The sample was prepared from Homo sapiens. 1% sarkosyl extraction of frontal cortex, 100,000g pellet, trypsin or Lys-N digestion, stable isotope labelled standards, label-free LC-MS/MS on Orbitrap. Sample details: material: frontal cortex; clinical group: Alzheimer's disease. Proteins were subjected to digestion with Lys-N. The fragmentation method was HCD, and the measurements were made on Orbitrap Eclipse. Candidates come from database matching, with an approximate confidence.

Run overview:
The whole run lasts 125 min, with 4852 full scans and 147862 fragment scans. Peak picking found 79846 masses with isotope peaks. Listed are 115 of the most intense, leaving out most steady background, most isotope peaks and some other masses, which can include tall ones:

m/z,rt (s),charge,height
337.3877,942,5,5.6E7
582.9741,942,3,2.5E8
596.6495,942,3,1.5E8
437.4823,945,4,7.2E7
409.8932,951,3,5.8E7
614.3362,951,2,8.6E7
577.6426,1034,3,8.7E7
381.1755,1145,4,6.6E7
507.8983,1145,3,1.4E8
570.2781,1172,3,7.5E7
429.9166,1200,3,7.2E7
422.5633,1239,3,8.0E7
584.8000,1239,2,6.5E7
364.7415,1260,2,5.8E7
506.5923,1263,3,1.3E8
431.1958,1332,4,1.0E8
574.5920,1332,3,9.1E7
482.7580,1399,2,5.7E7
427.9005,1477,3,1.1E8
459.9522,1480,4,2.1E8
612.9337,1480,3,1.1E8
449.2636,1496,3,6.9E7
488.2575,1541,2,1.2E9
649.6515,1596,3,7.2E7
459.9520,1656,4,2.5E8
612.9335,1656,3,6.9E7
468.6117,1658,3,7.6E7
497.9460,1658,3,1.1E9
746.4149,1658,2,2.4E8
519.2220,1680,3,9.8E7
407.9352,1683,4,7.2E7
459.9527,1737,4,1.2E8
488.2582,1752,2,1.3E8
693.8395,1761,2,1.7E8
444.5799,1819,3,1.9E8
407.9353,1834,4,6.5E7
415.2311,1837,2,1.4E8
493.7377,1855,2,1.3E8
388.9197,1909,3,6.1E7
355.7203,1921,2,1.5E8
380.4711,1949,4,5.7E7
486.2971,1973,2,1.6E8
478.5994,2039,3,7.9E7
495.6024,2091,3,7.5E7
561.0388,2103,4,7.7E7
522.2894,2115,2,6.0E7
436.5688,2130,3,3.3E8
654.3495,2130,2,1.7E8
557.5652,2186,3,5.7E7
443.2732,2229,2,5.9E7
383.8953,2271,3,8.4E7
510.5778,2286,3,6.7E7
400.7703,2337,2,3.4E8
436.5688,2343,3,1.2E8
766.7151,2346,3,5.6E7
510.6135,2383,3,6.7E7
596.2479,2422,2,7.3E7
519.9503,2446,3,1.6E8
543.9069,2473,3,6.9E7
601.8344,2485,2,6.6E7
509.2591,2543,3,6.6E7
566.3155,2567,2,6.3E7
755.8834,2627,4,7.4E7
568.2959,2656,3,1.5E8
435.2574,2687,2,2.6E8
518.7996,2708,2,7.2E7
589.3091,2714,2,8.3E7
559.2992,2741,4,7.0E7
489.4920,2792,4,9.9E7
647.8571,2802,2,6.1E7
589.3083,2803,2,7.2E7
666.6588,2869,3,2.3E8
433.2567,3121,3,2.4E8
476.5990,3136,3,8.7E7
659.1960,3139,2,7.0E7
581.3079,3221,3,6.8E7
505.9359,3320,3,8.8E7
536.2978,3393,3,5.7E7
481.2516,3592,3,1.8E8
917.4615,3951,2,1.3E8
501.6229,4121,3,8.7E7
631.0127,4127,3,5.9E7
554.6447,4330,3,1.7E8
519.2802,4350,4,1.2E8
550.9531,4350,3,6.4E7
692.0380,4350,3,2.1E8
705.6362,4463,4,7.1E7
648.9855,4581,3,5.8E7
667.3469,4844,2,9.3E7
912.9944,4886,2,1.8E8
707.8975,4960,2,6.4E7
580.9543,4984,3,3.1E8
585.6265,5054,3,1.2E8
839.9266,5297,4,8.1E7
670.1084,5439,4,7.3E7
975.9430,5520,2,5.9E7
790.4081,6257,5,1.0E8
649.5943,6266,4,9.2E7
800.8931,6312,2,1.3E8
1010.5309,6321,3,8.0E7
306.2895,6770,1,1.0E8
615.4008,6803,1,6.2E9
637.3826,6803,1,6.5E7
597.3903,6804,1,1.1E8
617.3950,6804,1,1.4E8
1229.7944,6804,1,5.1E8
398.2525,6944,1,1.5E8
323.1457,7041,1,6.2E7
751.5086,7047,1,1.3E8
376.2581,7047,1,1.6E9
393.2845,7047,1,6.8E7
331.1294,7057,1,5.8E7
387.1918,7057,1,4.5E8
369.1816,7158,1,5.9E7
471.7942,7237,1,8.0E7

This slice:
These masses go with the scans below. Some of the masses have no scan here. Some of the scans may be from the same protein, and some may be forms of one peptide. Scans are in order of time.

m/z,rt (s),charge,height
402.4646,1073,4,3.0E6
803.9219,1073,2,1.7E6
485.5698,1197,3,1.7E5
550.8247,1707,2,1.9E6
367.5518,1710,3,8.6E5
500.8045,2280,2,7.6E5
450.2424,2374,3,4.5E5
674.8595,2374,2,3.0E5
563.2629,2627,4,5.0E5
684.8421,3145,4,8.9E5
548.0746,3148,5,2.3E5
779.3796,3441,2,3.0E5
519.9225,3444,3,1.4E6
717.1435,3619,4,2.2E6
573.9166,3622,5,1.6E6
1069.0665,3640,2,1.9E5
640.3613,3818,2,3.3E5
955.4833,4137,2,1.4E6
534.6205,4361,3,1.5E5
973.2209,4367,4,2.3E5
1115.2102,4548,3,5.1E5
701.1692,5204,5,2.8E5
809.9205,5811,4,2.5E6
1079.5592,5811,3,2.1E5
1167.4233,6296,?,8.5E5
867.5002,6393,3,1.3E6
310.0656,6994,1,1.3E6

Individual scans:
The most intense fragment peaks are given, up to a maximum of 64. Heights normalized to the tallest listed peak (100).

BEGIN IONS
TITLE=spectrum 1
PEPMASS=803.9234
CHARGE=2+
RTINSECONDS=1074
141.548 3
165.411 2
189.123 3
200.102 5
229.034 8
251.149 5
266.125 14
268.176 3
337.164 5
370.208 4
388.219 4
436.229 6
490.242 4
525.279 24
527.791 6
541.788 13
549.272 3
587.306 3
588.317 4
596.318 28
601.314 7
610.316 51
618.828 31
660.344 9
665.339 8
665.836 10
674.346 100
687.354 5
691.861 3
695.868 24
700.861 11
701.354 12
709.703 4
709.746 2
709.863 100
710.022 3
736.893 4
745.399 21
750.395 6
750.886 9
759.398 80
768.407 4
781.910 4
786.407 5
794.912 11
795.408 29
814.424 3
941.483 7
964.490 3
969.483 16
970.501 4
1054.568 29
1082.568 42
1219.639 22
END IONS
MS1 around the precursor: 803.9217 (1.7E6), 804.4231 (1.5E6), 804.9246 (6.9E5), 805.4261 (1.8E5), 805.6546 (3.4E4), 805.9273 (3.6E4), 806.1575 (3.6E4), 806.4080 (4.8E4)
Fragment assignments:
- 189.123: y2
- 388.219: y4
- 525.279: y5
- 745.399: b7
- 969.483: b9
- 1082.568: b10
- 541.788: b10^2
- 610.316: b11^2
- 674.346: b12^2
- 709.863: b13^2
- 759.398: b14^2
- 370.208: y4-H2O
- 268.176: b2-NH3
- 601.314: b11-H2O^2
- 665.339: b12-H2O^2
- 665.836: b12-NH3^2
- 700.861: b13-H2O^2
- 701.354: b13-NH3^2
- 750.395: b14-H2O^2
- 750.886: b14-NH3^2
- 941.483: a9
- 1054.568: a10
- 794.912: parent-H2O^2
- 795.408: parent-NH3^2
- 200.102: internal QA
- 251.149: internal HL
- 266.125: internal HQ
- 436.229: internal HQAV
Candidate peptides:
* KRGSNTTSHLHQAVA	0.99
From: Cytochrome b-c1 complex subunit 2, mitochondrial (UQCRC2, P22695)

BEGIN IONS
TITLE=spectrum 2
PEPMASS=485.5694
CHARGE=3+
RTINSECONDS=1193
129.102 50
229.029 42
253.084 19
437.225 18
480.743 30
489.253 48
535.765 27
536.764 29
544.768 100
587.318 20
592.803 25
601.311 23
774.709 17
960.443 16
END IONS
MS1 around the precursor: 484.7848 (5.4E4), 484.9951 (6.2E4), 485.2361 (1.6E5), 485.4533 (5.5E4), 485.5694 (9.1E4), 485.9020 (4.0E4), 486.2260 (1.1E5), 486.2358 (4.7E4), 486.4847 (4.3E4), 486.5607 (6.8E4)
Fragment assignments:
- 253.084: y2
- 437.225: b8^2
- 480.743: b9^2
- 544.768: b10^2
- 601.311: b11^2
- 535.765: b10-H2O^2
- 592.803: b11-NH3^2
Candidate peptides:
* KSRSPSTESQLM(+15.99)S as its M+1 isotope	0.90
From: Beta-adducin (ADD2, P35612)

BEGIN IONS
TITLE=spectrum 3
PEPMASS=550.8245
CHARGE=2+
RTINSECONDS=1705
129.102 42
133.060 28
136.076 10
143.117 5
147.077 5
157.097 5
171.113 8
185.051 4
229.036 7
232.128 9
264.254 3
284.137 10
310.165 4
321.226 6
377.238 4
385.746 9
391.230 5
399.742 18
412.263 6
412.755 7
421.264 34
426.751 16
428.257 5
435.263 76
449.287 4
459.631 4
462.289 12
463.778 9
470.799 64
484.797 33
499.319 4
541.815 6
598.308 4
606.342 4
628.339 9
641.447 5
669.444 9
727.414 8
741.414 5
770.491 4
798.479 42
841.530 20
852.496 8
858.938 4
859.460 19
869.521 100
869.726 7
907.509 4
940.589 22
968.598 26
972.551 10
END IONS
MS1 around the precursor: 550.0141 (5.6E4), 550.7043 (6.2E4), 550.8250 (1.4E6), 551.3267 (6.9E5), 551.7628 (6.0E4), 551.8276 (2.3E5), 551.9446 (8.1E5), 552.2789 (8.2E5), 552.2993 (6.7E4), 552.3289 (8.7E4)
Fragment assignments:
- 133.060: y2
- 232.128: y3
- 859.460: y9
- 972.551: y10
- 669.444: b6
- 798.479: b7
- 399.742: b7^2
- 869.521: b8
- 435.263: b8^2
- 968.598: b9
- 484.797: b9^2
- 391.230: b7-NH3^2
- 852.496: b8-NH3
- 426.751: b8-NH3^2
- 641.447: a6
- 770.491: a7
- 940.589: a9
- 541.815: parent-H2O^2
- 129.102: internal VG-CO
- 143.117: internal GI-CO
- 157.097: internal VG
- 171.113: internal GI
Candidate peptides:
* KITRGIEAVGG	0.99
From: Cytochrome b-c1 complex subunit 2, mitochondrial (UQCRC2, P22695)

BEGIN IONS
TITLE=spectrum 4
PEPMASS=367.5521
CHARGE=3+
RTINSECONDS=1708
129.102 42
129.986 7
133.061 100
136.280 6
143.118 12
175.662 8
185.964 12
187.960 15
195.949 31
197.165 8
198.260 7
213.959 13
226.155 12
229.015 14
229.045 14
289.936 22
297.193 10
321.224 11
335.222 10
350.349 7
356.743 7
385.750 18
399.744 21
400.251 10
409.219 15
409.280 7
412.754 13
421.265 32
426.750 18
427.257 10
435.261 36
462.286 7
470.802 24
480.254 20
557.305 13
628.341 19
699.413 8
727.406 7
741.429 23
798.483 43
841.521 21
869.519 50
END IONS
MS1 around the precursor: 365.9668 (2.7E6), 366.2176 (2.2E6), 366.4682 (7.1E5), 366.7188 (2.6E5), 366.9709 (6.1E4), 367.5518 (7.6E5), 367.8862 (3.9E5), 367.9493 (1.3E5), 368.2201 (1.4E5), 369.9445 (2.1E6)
The same neutral mass as scan 3, in a different charge state and at about the same time. The peaks in common include that scan's b7, b7^2, b8, b8^2 and y2.
Fragment assignments:
- 133.061: y2
- 335.222: b6^2
- 798.483: b7
- 399.744: b7^2
- 869.519: b8
- 435.261: b8^2
- 426.750: b8-NH3^2
- 841.521: a8
Candidate peptides:
* KITRGIEAVGG	0.90
From: Cytochrome b-c1 complex subunit 2, mitochondrial (UQCRC2, P22695)

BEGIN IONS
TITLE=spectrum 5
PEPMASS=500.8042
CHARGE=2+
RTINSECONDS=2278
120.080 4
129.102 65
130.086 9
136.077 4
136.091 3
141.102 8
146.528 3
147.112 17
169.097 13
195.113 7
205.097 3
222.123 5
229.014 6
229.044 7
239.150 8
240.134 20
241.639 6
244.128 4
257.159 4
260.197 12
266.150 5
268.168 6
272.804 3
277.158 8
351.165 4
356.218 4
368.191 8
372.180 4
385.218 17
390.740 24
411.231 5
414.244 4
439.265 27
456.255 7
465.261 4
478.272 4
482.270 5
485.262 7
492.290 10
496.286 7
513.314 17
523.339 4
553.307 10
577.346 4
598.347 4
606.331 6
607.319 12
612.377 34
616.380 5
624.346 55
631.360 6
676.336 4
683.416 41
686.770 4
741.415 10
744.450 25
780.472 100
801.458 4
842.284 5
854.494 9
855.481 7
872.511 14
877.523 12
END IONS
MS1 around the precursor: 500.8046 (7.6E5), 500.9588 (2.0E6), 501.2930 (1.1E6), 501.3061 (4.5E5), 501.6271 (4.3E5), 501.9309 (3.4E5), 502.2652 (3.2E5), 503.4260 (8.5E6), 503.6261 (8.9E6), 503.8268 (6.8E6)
Fragment assignments:
- 260.197: y2
- 631.360: y5
- 744.450: y6
- 872.511: y7
- 257.159: b2
- 612.377: b5
- 741.415: b6
- 854.494: y7-H2O
- 855.481: y7-NH3
- 239.150: b2-H2O
- 240.134: b2-NH3
- 492.290: parent-NH3^2
- 356.218: internal LIE
- 485.262: internal LIEE
Candidate peptides:
* KQLIEEKI	0.60
* KQLELEIK	0.25
More than one peptide fits the precursor and some of the fragments.
Probably co-isolated: KQQPAAPPAVVRAPA, 3+, precursor 500.96. Ions: b3 385.218, y4 414.244, b4 482.270, y5 513.314, b5 553.307, b6 624.346, y7 683.416, y8 780.472, y9 877.523

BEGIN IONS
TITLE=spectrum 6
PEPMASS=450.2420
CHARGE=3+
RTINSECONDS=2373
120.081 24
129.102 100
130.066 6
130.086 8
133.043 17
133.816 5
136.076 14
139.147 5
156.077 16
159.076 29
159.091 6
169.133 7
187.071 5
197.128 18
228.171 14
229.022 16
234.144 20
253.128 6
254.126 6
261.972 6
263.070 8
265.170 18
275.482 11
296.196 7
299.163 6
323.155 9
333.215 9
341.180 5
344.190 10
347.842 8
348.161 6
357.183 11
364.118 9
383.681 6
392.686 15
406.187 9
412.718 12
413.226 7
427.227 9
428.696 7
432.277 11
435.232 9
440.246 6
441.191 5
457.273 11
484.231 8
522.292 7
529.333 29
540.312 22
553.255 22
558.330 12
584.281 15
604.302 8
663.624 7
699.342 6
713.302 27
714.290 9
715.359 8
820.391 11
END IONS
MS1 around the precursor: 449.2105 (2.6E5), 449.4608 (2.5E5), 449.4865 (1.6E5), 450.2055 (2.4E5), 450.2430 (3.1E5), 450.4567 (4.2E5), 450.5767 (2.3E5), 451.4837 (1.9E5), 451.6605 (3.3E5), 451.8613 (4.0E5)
Fragment assignments:
- 234.144: y2
- 333.215: y3
- 432.277: y4
- 529.333: y5
- 265.170: y5^2
- 344.190: b3
- 457.273: b4
- 558.330: b5
- 820.391: b7
- 120.081: b2-H2O^2
- 440.246: b4-NH3
- 540.312: b5-H2O
- 296.196: internal PVV
- 364.118: internal TM(+15.99)D
Candidate peptides:
* KQSLTM(+15.99)DPVVKS	0.99
From: Heat shock 70 kDa protein 4 (HSPA4, P34932)

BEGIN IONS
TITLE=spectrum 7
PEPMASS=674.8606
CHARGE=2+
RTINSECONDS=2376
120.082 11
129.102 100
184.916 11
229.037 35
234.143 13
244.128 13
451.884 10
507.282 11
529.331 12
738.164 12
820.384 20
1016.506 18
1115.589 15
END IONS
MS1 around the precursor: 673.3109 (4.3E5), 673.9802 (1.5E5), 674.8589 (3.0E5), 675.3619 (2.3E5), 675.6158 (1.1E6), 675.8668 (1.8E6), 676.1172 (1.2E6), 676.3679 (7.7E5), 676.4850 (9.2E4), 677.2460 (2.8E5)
Same neutral mass as scan 6, at another charge and at about the same time. Shared peaks include that scan's b7, y2 and y5.
Fragment assignments:
- 234.143: y2
- 529.331: y5
- 820.384: b7
- 1016.506: b9
- 1115.589: b10
Candidate peptides:
* KQSLTM(+15.99)DPVVKS	0.90
From: Heat shock 70 kDa protein 4 (HSPA4, P34932)

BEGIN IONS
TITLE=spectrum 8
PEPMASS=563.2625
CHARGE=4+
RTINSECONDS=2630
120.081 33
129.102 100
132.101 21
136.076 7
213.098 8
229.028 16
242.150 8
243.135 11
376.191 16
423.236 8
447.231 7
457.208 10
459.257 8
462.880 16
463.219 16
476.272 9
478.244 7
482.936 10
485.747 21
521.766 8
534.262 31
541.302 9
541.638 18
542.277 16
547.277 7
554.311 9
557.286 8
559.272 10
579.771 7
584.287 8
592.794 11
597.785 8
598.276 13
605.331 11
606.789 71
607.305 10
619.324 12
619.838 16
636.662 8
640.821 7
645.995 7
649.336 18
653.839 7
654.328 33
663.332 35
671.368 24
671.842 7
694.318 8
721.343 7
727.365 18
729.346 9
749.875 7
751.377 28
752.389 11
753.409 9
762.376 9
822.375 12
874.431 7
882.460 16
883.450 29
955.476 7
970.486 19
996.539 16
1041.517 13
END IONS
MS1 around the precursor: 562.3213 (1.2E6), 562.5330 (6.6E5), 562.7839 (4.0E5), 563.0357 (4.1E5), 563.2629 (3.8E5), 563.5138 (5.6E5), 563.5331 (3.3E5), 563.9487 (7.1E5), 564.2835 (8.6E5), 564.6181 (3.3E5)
Fragment assignments:
- 476.272: y4
- 607.305: y5
- 579.771: b9^2
- 462.880: b11^3
- 729.346: b12^2
- 822.375: b14^2
- 606.789: y11-NH3^2
- 598.276: b5-NH3
- 136.076: immonium Y
- 463.219: b11^3 isotope
Candidate peptides:
* KNKEDQYDHLDAADMTKVE	0.90
From: Heat shock 70 kDa protein 4 (HSPA4, P34932)

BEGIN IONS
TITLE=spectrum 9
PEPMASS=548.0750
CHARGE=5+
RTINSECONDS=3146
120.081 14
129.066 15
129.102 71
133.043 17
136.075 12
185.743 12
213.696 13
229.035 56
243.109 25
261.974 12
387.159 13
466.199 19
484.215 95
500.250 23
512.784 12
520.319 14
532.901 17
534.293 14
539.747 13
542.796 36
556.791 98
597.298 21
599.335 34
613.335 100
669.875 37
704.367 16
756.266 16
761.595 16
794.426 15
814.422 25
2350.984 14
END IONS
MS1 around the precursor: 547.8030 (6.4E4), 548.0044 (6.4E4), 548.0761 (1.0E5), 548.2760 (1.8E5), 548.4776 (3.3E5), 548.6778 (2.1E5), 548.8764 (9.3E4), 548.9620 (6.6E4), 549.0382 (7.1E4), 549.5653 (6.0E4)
Fragment assignments:
- 243.109: y2
- 387.159: y4
- 484.215: y5
- 597.298: y6
- 500.250: b9^2
- 556.791: b10^2
- 613.335: b11^2
- 669.875: b12^2
- 814.422: b14^2
- 466.199: y5-H2O
- 120.081: b2-NH3^2
- 133.043: immonium C(cam)
Candidate peptides:
* RVDRKDDGGIIIC(+57.02)EAQNQALPSGHS	0.90
From: Cell adhesion molecule 4 (CADM4, Q8NFZ8)

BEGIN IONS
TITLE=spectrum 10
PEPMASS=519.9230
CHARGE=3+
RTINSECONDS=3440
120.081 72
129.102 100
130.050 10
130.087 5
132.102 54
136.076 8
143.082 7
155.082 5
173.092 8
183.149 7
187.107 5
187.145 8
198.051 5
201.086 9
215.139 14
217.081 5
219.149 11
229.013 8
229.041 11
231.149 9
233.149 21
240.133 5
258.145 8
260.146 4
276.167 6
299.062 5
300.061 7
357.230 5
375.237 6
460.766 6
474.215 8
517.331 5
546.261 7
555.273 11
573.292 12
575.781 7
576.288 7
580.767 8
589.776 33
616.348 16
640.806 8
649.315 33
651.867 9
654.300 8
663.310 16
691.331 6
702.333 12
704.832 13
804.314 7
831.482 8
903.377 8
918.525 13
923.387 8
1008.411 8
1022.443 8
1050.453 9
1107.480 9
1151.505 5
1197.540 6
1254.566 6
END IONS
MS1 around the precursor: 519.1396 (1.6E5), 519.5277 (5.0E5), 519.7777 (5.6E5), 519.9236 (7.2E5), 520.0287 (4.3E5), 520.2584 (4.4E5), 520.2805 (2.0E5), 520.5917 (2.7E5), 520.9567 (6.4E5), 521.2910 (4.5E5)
Fragment assignments:
- 132.102: y1
- 233.149: y2
- 276.167: b2
- 375.237: b3
- 546.261: b9^2
- 589.776: b10^2
- 663.310: b11^2
- 215.139: y2-H2O
- 357.230: b3-H2O
- 573.292: b5-H2O
- 580.767: b10-H2O^2
- 654.300: b11-H2O^2
- 704.832: b12-H2O^2
- 120.081: immonium F
Candidate peptides:
* KFVSEDDRNSFTL	0.99
From: Heat shock 70 kDa protein 4 (HSPA4, P34932)

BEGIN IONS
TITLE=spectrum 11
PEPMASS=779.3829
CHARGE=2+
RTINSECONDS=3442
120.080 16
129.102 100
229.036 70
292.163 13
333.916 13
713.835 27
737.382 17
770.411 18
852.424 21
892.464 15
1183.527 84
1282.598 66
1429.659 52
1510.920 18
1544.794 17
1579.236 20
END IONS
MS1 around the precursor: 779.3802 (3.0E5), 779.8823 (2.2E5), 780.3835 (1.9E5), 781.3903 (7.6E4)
Fragment assignments:
- 852.424: y7
- 1183.527: y10
- 1282.598: y11
- 1429.659: y12
- 713.835: b12^2
- 120.080: immonium F
Candidate peptides:
* KFVSEDDRNSFTL	0.99
From: Heat shock 70 kDa protein 4 (HSPA4, P34932)

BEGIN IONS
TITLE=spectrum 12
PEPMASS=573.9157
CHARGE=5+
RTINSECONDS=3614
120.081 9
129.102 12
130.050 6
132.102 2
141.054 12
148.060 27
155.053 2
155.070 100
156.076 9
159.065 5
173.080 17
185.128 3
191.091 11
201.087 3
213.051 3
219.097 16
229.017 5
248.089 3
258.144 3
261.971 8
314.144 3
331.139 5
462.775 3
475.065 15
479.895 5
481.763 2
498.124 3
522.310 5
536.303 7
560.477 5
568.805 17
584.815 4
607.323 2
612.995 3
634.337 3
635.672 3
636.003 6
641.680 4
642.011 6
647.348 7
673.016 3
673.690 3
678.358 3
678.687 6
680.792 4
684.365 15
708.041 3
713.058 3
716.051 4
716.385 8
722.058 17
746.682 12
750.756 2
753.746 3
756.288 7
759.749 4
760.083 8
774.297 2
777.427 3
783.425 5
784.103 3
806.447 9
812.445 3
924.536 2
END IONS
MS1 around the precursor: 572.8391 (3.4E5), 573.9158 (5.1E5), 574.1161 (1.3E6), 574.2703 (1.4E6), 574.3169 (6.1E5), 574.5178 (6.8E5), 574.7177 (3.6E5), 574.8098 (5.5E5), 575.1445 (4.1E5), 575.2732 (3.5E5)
Fragment assignments:
- 148.060: y1
- 219.097: y2
- 584.815: b9^2
- 634.337: b10^2
- 777.427: b13^2
- 641.680: b17^3
- 684.365: b18^3
- 722.058: b19^3
- 759.749: b20^3
- 783.425: b21^3
- 812.445: b22^3
- 130.050: y1-H2O
- 201.087: y2-H2O
- 258.144: internal ASV
- 642.011: b17^3 isotope
- 760.083: b20^3 isotope
Candidate peptides:
* KIREQNRQDVKSAGPQSQLLASVIAE	0.90
From: Beta-adducin (ADD2, P35612)

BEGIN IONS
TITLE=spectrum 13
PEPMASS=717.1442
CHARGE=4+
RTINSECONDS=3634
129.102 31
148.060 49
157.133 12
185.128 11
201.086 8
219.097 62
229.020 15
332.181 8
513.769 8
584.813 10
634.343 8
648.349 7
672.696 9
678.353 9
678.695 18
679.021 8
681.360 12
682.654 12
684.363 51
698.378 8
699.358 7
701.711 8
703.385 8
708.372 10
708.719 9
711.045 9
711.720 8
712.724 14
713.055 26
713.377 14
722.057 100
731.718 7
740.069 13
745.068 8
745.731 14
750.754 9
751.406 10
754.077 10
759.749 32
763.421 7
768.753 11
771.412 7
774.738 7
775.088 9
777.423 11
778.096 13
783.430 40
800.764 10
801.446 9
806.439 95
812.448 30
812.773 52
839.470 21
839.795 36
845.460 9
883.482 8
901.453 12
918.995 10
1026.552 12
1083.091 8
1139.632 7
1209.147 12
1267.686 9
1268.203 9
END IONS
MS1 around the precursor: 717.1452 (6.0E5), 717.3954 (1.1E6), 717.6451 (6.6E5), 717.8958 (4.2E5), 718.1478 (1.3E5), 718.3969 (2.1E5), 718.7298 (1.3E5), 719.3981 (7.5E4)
The same neutral mass as scan 12, at another charge and at about the same time. The peaks in common include scan 12's b13^2, b18^3, b19^3, b20^3, b21^3, b22^3, y1 and y2.
Fragment assignments:
- 148.060: y1
- 219.097: y2
- 332.181: y3
- 584.813: b9^2
- 1267.686: b10
- 634.343: b10^2
- 777.423: b13^2
- 684.363: b18^3
- 722.057: b19^3
- 759.749: b20^3
- 783.430: b21^3
- 812.448: b22^3
- 845.460: b23^3
- 201.086: y2-H2O
- 1209.147: b22-H2O^2
Candidate peptides:
* KIREQNRQDVKSAGPQSQLLASVIAE	0.90
From: Beta-adducin (ADD2, P35612)

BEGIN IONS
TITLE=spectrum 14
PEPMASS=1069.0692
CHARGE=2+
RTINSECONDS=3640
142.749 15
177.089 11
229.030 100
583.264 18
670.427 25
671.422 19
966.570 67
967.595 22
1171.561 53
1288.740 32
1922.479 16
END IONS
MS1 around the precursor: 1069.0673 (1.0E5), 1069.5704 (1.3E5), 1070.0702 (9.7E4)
Fragment assignments:
- 1171.561: y10
- 670.427: b7
- 966.570: b11
- 1288.740: b14
Candidate peptides:
* KVKATAAPAGAPPQPQDLEFT	0.60
* anything else	0.40
From: Cytochrome b-c1 complex subunit 2, mitochondrial (UQCRC2, P22695), if the peptide is right

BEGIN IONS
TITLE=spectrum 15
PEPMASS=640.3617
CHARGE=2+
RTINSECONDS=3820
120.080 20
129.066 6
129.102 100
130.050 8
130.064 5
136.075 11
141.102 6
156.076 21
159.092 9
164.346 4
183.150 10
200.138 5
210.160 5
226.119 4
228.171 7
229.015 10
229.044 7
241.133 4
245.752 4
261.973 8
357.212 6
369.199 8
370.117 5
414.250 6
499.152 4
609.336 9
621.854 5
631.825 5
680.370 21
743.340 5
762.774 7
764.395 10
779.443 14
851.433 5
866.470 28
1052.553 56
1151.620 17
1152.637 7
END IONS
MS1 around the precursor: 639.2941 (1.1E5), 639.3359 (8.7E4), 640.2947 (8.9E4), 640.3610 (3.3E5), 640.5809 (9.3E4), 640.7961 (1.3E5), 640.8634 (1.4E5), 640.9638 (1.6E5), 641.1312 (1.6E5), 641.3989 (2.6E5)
Fragment assignments:
- 609.336: y5
- 680.370: y6
- 779.443: y7
- 866.470: y8
- 1052.553: y9
- 1151.620: y10
- 228.171: b2
- 414.250: b3
- 210.160: b2-H2O
- 120.080: immonium F
- 159.092: immonium W
Candidate peptides:
* KVWSVASTVRF	0.99
From: Cell adhesion molecule 4 (CADM4, Q8NFZ8)

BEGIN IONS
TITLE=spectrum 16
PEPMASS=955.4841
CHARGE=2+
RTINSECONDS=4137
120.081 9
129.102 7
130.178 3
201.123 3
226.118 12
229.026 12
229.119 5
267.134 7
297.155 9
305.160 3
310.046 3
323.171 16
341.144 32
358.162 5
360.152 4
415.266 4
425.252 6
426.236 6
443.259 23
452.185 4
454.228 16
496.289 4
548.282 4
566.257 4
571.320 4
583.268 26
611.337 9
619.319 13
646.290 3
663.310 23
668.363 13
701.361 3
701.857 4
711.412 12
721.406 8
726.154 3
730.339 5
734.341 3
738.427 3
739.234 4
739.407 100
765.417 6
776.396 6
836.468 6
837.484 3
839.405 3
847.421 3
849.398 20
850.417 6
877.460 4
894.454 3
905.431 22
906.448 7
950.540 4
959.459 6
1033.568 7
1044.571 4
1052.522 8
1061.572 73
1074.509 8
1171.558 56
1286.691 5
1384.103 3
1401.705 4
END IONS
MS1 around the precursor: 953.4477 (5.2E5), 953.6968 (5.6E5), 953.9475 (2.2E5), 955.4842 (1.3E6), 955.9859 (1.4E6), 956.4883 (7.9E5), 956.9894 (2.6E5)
Fragment assignments:
- 267.134: y2
- 849.398: y7
- 1074.509: y9
- 1171.558: y10
- 443.259: b5
- 668.363: b8
- 739.407: b9
- 836.468: b10
- 1061.572: b12
- 1286.691: b14
- 1401.705: b15
- 701.361: b15^2
- 734.341: y6-H2O
- 959.459: y8-H2O
- 425.252: b5-H2O
- 426.236: b5-NH3
- 721.406: b9-H2O
- 415.266: a5
- 711.412: a9
- 201.123: internal DL-CO
- 226.118: internal PQ
- 229.119: internal DL
- 297.155: internal APAG
- 323.171: internal PPQ
- 341.144: internal PQD
- 358.162: internal DLE
- 454.228: internal PQDL
- 548.282: internal PPQPQ
- 566.257: internal PQPQD
- 583.268: internal PQDLE
- 663.310: internal PPQPQD
- 730.339: internal PQDLEF
- 120.081: immonium F
- 701.857: b15^2 isotope
Candidate peptides:
* KATAAPAGAPPQPQDLEFT	0.90
From: Cytochrome b-c1 complex subunit 2, mitochondrial (UQCRC2, P22695)

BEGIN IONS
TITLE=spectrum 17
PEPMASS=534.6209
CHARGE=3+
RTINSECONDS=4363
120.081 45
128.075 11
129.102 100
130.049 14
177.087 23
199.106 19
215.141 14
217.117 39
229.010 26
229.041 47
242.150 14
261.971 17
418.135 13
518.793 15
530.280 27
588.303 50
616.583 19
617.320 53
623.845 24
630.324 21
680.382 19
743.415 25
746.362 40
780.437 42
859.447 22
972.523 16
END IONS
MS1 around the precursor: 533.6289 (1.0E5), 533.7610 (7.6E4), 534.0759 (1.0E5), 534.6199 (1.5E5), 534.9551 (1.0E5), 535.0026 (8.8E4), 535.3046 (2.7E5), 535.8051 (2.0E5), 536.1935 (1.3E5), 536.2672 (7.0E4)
Fragment assignments:
- 530.280: y4
- 617.320: y5
- 746.362: y6
- 859.447: y7
- 972.523: y8
- 630.324: b5
- 743.415: b6
- 120.081: immonium F
Candidate peptides:
* KLLDC(+57.02)LLESHRFA	0.90
From: Brefeldin A-inhibited guanine nucleotide-exchange protein 1 (ARFGEF1, Q9Y6D6)

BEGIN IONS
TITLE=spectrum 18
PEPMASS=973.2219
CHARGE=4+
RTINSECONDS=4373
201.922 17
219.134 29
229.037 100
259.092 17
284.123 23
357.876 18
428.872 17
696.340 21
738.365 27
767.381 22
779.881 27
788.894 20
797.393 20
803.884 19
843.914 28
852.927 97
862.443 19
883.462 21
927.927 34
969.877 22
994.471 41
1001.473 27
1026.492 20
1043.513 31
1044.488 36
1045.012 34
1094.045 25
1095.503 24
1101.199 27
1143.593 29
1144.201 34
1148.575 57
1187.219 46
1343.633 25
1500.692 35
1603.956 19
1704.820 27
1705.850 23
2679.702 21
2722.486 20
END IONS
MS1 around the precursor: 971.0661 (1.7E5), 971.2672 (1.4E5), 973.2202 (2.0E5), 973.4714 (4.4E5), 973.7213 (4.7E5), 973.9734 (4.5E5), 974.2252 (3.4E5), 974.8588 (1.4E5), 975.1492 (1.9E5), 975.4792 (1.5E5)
Fragment assignments:
- 219.134: y2
- 1045.012: y19^2
- 1144.201: y32^3
- 1148.575: b11
- 738.365: b14^2
- 788.894: b15^2
- 1704.820: b16
- 852.927: b16^2
- 994.471: b19^2
- 696.340: b20^3
- 1500.692: b28^2
- 1043.513: b29^3
- 1001.473: y9-H2O
- 779.881: b15-H2O^2
- 843.914: b16-H2O^2
- 259.092: internal EE
- 284.123: internal PEG
Candidate peptides:
* KTETSKAATTEPETTQPEGVVVN(+0.98)GREEEQTAEEILS	0.30
* anything else	0.70
From: Beta-adducin (ADD2, P35612), if the peptide is right

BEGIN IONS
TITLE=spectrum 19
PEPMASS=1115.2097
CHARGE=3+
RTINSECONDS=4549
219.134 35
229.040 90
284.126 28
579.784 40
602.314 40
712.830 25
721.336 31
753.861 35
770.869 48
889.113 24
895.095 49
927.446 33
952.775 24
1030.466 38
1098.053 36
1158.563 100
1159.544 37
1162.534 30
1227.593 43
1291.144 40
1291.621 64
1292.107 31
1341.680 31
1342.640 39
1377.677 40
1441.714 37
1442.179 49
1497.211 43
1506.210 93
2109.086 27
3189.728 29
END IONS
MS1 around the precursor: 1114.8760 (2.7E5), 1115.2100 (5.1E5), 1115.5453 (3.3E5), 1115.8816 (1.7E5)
Fragment assignments:
- 219.134: y2
- 602.314: b6
- 1158.563: b11
- 579.784: b11^2
- 721.336: b14^2
- 770.869: b15^2
- 927.446: b18^2
- 1227.593: b23^2
- 1291.621: b24^2
- 1377.677: b26^2
- 1442.179: b27^2
- 712.830: b14-NH3^2
- 284.126: internal PEG
Candidate peptides:
* KAATTEPETTQPEGVVVN(+0.98)GREEEQTAEEILS	0.70
* KAATTEPETTQPEGVVVNGREEEQTAEEILS as its M+1 isotope	0.15
A deamidated peptide is hard to tell from a heavier isotope of the unmodified one.
From: Beta-adducin (ADD2, P35612)

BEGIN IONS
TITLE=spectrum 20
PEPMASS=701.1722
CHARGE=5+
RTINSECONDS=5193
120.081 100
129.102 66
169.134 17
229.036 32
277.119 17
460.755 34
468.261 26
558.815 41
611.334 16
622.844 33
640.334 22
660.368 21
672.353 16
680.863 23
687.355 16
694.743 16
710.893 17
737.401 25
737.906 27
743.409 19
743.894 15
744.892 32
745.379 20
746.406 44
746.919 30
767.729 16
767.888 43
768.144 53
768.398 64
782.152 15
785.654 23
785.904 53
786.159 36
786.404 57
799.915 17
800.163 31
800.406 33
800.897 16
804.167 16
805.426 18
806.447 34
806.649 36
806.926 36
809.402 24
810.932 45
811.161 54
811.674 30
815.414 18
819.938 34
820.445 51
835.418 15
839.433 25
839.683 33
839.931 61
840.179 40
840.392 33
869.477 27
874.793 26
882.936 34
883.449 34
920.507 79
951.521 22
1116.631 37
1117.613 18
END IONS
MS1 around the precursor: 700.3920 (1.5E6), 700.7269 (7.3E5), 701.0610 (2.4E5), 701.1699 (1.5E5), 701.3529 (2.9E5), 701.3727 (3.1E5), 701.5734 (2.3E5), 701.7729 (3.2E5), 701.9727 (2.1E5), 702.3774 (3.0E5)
Fragment assignments:
- 920.507: y8
- 460.755: y8^2
- 1116.631: y10
- 558.815: y10^2
- 622.844: y12^2
- 809.402: y15^2
- 882.936: y16^2
- 951.521: b8
- 660.368: b12^2
- 710.893: b13^2
- 746.406: b14^2
- 819.938: b15^2
- 869.477: b16^2
- 800.406: y15-H2O^2
- 800.897: y15-NH3^2
- 737.401: b14-H2O^2
- 737.906: b14-NH3^2
- 810.932: b15-H2O^2
- 120.081: immonium F
- 820.445: b15^2 isotope
Candidate peptides:
* KHKSEVEIPATVTAFVFEEDGAPVPALRQHAQ	0.90
From: Beta-adducin (ADD2, P35612)

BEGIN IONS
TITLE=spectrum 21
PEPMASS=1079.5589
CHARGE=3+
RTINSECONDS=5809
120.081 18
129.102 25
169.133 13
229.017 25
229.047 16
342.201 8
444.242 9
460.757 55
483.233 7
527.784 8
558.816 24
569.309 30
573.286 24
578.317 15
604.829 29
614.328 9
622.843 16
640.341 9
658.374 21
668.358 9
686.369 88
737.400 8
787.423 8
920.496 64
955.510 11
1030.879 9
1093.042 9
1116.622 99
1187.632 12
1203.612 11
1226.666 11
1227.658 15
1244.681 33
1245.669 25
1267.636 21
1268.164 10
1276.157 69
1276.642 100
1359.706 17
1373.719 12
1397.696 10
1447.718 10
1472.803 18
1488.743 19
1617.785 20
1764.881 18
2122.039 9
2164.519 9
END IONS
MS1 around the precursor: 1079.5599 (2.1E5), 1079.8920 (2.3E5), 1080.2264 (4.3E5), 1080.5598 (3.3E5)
Compared with scan 20, this peptide measures about 265.17 Da lighter. The peaks in common include scan 20's y8, y8^2, y10, y10^2 and y12^2. Shifted by that mass, divided by the ion's charge: scan 20's b12^2 to 527.784 (b10^2 here), b13^2 to 578.317 (b11^2 here).
Fragment assignments:
- 483.233: y4
- 920.496: y8
- 460.757: y8^2
- 1116.622: y10
- 558.816: y10^2
- 1244.681: y12
- 622.843: y12^2
- 1359.706: y13
- 1488.743: y14
- 1617.785: y15
- 1764.881: y16
- 1276.157: y24^2
- 444.242: b4
- 573.286: b5
- 686.369: b6
- 955.510: b9
- 527.784: b10^2
- 578.317: b11^2
- 1226.666: b12
- 1373.719: b13
- 1472.803: b14
- 1227.658: y12-NH3
- 614.328: y12-NH3^2
- 1267.636: y24-NH3^2
- 668.358: b6-H2O
- 569.309: b11-H2O^2
- 604.829: b12-H2O^2
- 658.374: a6
- 342.201: internal VEI
- 120.081: immonium F
Candidate peptides:
* KSEVEIPATVTAFVFEEDGAPVPALRQHAQ	0.99
From: Beta-adducin (ADD2, P35612)

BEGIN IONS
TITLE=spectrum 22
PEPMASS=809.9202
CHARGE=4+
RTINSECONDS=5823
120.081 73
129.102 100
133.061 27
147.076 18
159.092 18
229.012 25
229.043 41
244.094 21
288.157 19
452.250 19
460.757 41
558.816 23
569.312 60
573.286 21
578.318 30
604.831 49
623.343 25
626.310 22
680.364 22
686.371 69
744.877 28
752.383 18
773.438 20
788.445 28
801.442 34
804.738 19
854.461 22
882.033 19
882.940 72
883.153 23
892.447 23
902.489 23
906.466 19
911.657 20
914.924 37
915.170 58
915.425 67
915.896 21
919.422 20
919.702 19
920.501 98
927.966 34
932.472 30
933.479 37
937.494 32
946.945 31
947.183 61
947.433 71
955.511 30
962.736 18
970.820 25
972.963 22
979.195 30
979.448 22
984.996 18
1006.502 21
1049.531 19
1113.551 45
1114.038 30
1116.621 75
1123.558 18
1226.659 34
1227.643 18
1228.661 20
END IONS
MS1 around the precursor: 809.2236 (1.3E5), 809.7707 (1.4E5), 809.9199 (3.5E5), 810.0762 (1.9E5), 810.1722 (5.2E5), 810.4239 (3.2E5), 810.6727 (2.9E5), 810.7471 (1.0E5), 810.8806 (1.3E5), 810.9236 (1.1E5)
Same neutral mass as scan 21, in a different charge state and at about the same time. The peaks in common include that scan's b6, b9, b11^2, b12, y8, y8^2, y10 and y10^2.
Fragment assignments:
- 147.076: y1
- 920.501: y8
- 460.757: y8^2
- 1116.621: y10
- 558.816: y10^2
- 680.364: y13^2
- 744.877: y14^2
- 882.940: y16^2
- 932.472: y17^2
- 573.286: b5
- 686.371: b6
- 854.461: b8
- 955.511: b9
- 578.318: b11^2
- 1226.659: b12
- 452.250: y8-NH3^2
- 937.494: b9-H2O
- 569.312: b11-H2O^2
- 604.831: b12-H2O^2
- 801.442: b15-H2O^2
- 244.094: internal DGA
- 120.081: immonium F
Candidate peptides:
* KSEVEIPATVTAFVFEEDGAPVPALRQHAQ	0.90
From: Beta-adducin (ADD2, P35612)

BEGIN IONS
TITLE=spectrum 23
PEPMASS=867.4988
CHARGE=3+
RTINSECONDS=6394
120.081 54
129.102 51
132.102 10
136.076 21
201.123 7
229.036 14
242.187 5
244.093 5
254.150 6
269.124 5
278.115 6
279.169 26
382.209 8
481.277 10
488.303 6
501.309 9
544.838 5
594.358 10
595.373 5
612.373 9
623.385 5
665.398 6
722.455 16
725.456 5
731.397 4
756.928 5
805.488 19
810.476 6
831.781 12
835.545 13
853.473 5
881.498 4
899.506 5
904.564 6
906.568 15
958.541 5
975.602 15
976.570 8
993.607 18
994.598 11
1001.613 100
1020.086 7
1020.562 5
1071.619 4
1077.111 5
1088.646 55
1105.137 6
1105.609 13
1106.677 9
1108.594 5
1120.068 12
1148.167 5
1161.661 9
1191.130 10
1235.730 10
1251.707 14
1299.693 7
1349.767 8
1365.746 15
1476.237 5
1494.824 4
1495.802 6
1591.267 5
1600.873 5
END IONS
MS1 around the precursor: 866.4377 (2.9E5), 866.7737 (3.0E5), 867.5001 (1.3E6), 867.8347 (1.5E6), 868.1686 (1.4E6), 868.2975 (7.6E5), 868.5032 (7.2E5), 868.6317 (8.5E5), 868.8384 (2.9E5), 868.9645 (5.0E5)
Fragment assignments:
- 132.102: y1
- 279.169: y2
- 805.488: y7
- 904.564: y8
- 1001.613: y9
- 501.309: y9^2
- 1088.646: y10
- 1251.707: y11
- 1365.746: y12
- 1494.824: y13
- 242.187: b2
- 623.385: b6
- 722.455: b7
- 835.545: b8
- 906.568: b9
- 993.607: b10
- 1106.677: b11
- 1235.730: b12
- 1349.767: b13
- 756.928: b14^2
- 1020.086: b19^2
- 1105.137: b21^2
- 1161.661: b22^2
- 1071.619: y10-NH3
- 975.602: b10-H2O
- 976.570: b10-NH3
- 488.303: b10-H2O^2
- 544.838: b11-H2O^2
- 1495.802: b14-NH3
- 201.123: internal SL
- 244.093: internal EN
- 269.124: internal PNG
- 278.115: internal NY
- 382.209: internal LPNG
- 481.277: internal PNGLV
- 594.358: internal PNGLVI
- 120.081: immonium F
- 136.076: immonium Y
Candidate peptides:
* KLPNGLVIASLENYSPVSRIGLFI	0.99
From: Cytochrome b-c1 complex subunit 2, mitochondrial (UQCRC2, P22695)

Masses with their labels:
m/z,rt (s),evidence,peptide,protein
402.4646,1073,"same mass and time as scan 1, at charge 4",KRGSNTTSHLHQAVA,UQCRC2
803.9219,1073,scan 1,KRGSNTTSHLHQAVA,UQCRC2
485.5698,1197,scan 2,KSRSPSTESQLM(+15.99)S as its M+1 isotope,ADD2
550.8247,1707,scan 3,KITRGIEAVGG,UQCRC2
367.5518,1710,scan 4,KITRGIEAVGG,UQCRC2
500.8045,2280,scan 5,KQLIEEKI (uncertain),-
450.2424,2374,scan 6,KQSLTM(+15.99)DPVVKS,HSPA4
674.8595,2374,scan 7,KQSLTM(+15.99)DPVVKS,HSPA4
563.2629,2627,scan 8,KNKEDQYDHLDAADMTKVE,HSPA4
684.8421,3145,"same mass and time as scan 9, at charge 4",RVDRKDDGGIIIC(+57.02)EAQNQALPSGHS,CADM4
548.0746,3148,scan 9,RVDRKDDGGIIIC(+57.02)EAQNQALPSGHS,CADM4
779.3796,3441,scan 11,KFVSEDDRNSFTL,HSPA4
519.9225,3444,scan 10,KFVSEDDRNSFTL,HSPA4
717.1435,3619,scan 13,KIREQNRQDVKSAGPQSQLLASVIAE,ADD2
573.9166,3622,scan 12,KIREQNRQDVKSAGPQSQLLASVIAE,ADD2
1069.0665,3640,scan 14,KVKATAAPAGAPPQPQDLEFT (uncertain),"UQCRC2, if the peptide is right"
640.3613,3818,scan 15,KVWSVASTVRF,CADM4
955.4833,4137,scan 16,KATAAPAGAPPQPQDLEFT,UQCRC2
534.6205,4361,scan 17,KLLDC(+57.02)LLESHRFA,ARFGEF1
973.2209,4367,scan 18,KTETSKAATTEPETTQPEGVVVN(+0.98)GREEEQTAEEILS (only a guess),"ADD2, if the peptide is right"
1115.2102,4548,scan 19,KAATTEPETTQPEGVVVN(+0.98)GREEEQTAEEILS (uncertain),ADD2
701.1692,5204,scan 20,KHKSEVEIPATVTAFVFEEDGAPVPALRQHAQ,ADD2
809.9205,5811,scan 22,KSEVEIPATVTAFVFEEDGAPVPALRQHAQ,ADD2
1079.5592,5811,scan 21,KSEVEIPATVTAFVFEEDGAPVPALRQHAQ,ADD2
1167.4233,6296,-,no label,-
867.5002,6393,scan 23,KLPNGLVIASLENYSPVSRIGLFI,UQCRC2
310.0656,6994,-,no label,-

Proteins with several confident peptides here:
- Scans 1, 3, 4, 16 and 23: 4 peptides of Cytochrome b-c1 complex subunit 2, mitochondrial (UQCRC2, P22695). These scans cover residues 23-65, 98-108 and 300-314 of its 453 residues. Scan 14 may belong here too.
- Scans 2, 12, 13, 19, 20, 21 and 22: 5 peptides of Beta-adducin (ADD2, P35612). These scans cover residues 393-424, 501-539 and 633-663 of its 726 residues. Scan 18 may belong here too.
- Scans 6, 7, 8, 10 and 11: 3 peptides of Heat shock 70 kDa protein 4 (HSPA4, P34932). These scans cover residues 638-650, 717-735 and 754-765 of its 840 residues.
- Scans 9 and 15: 2 peptides of Cell adhesion molecule 4 (CADM4, Q8NFZ8). These scans cover residues 176-211 of its 388 residues.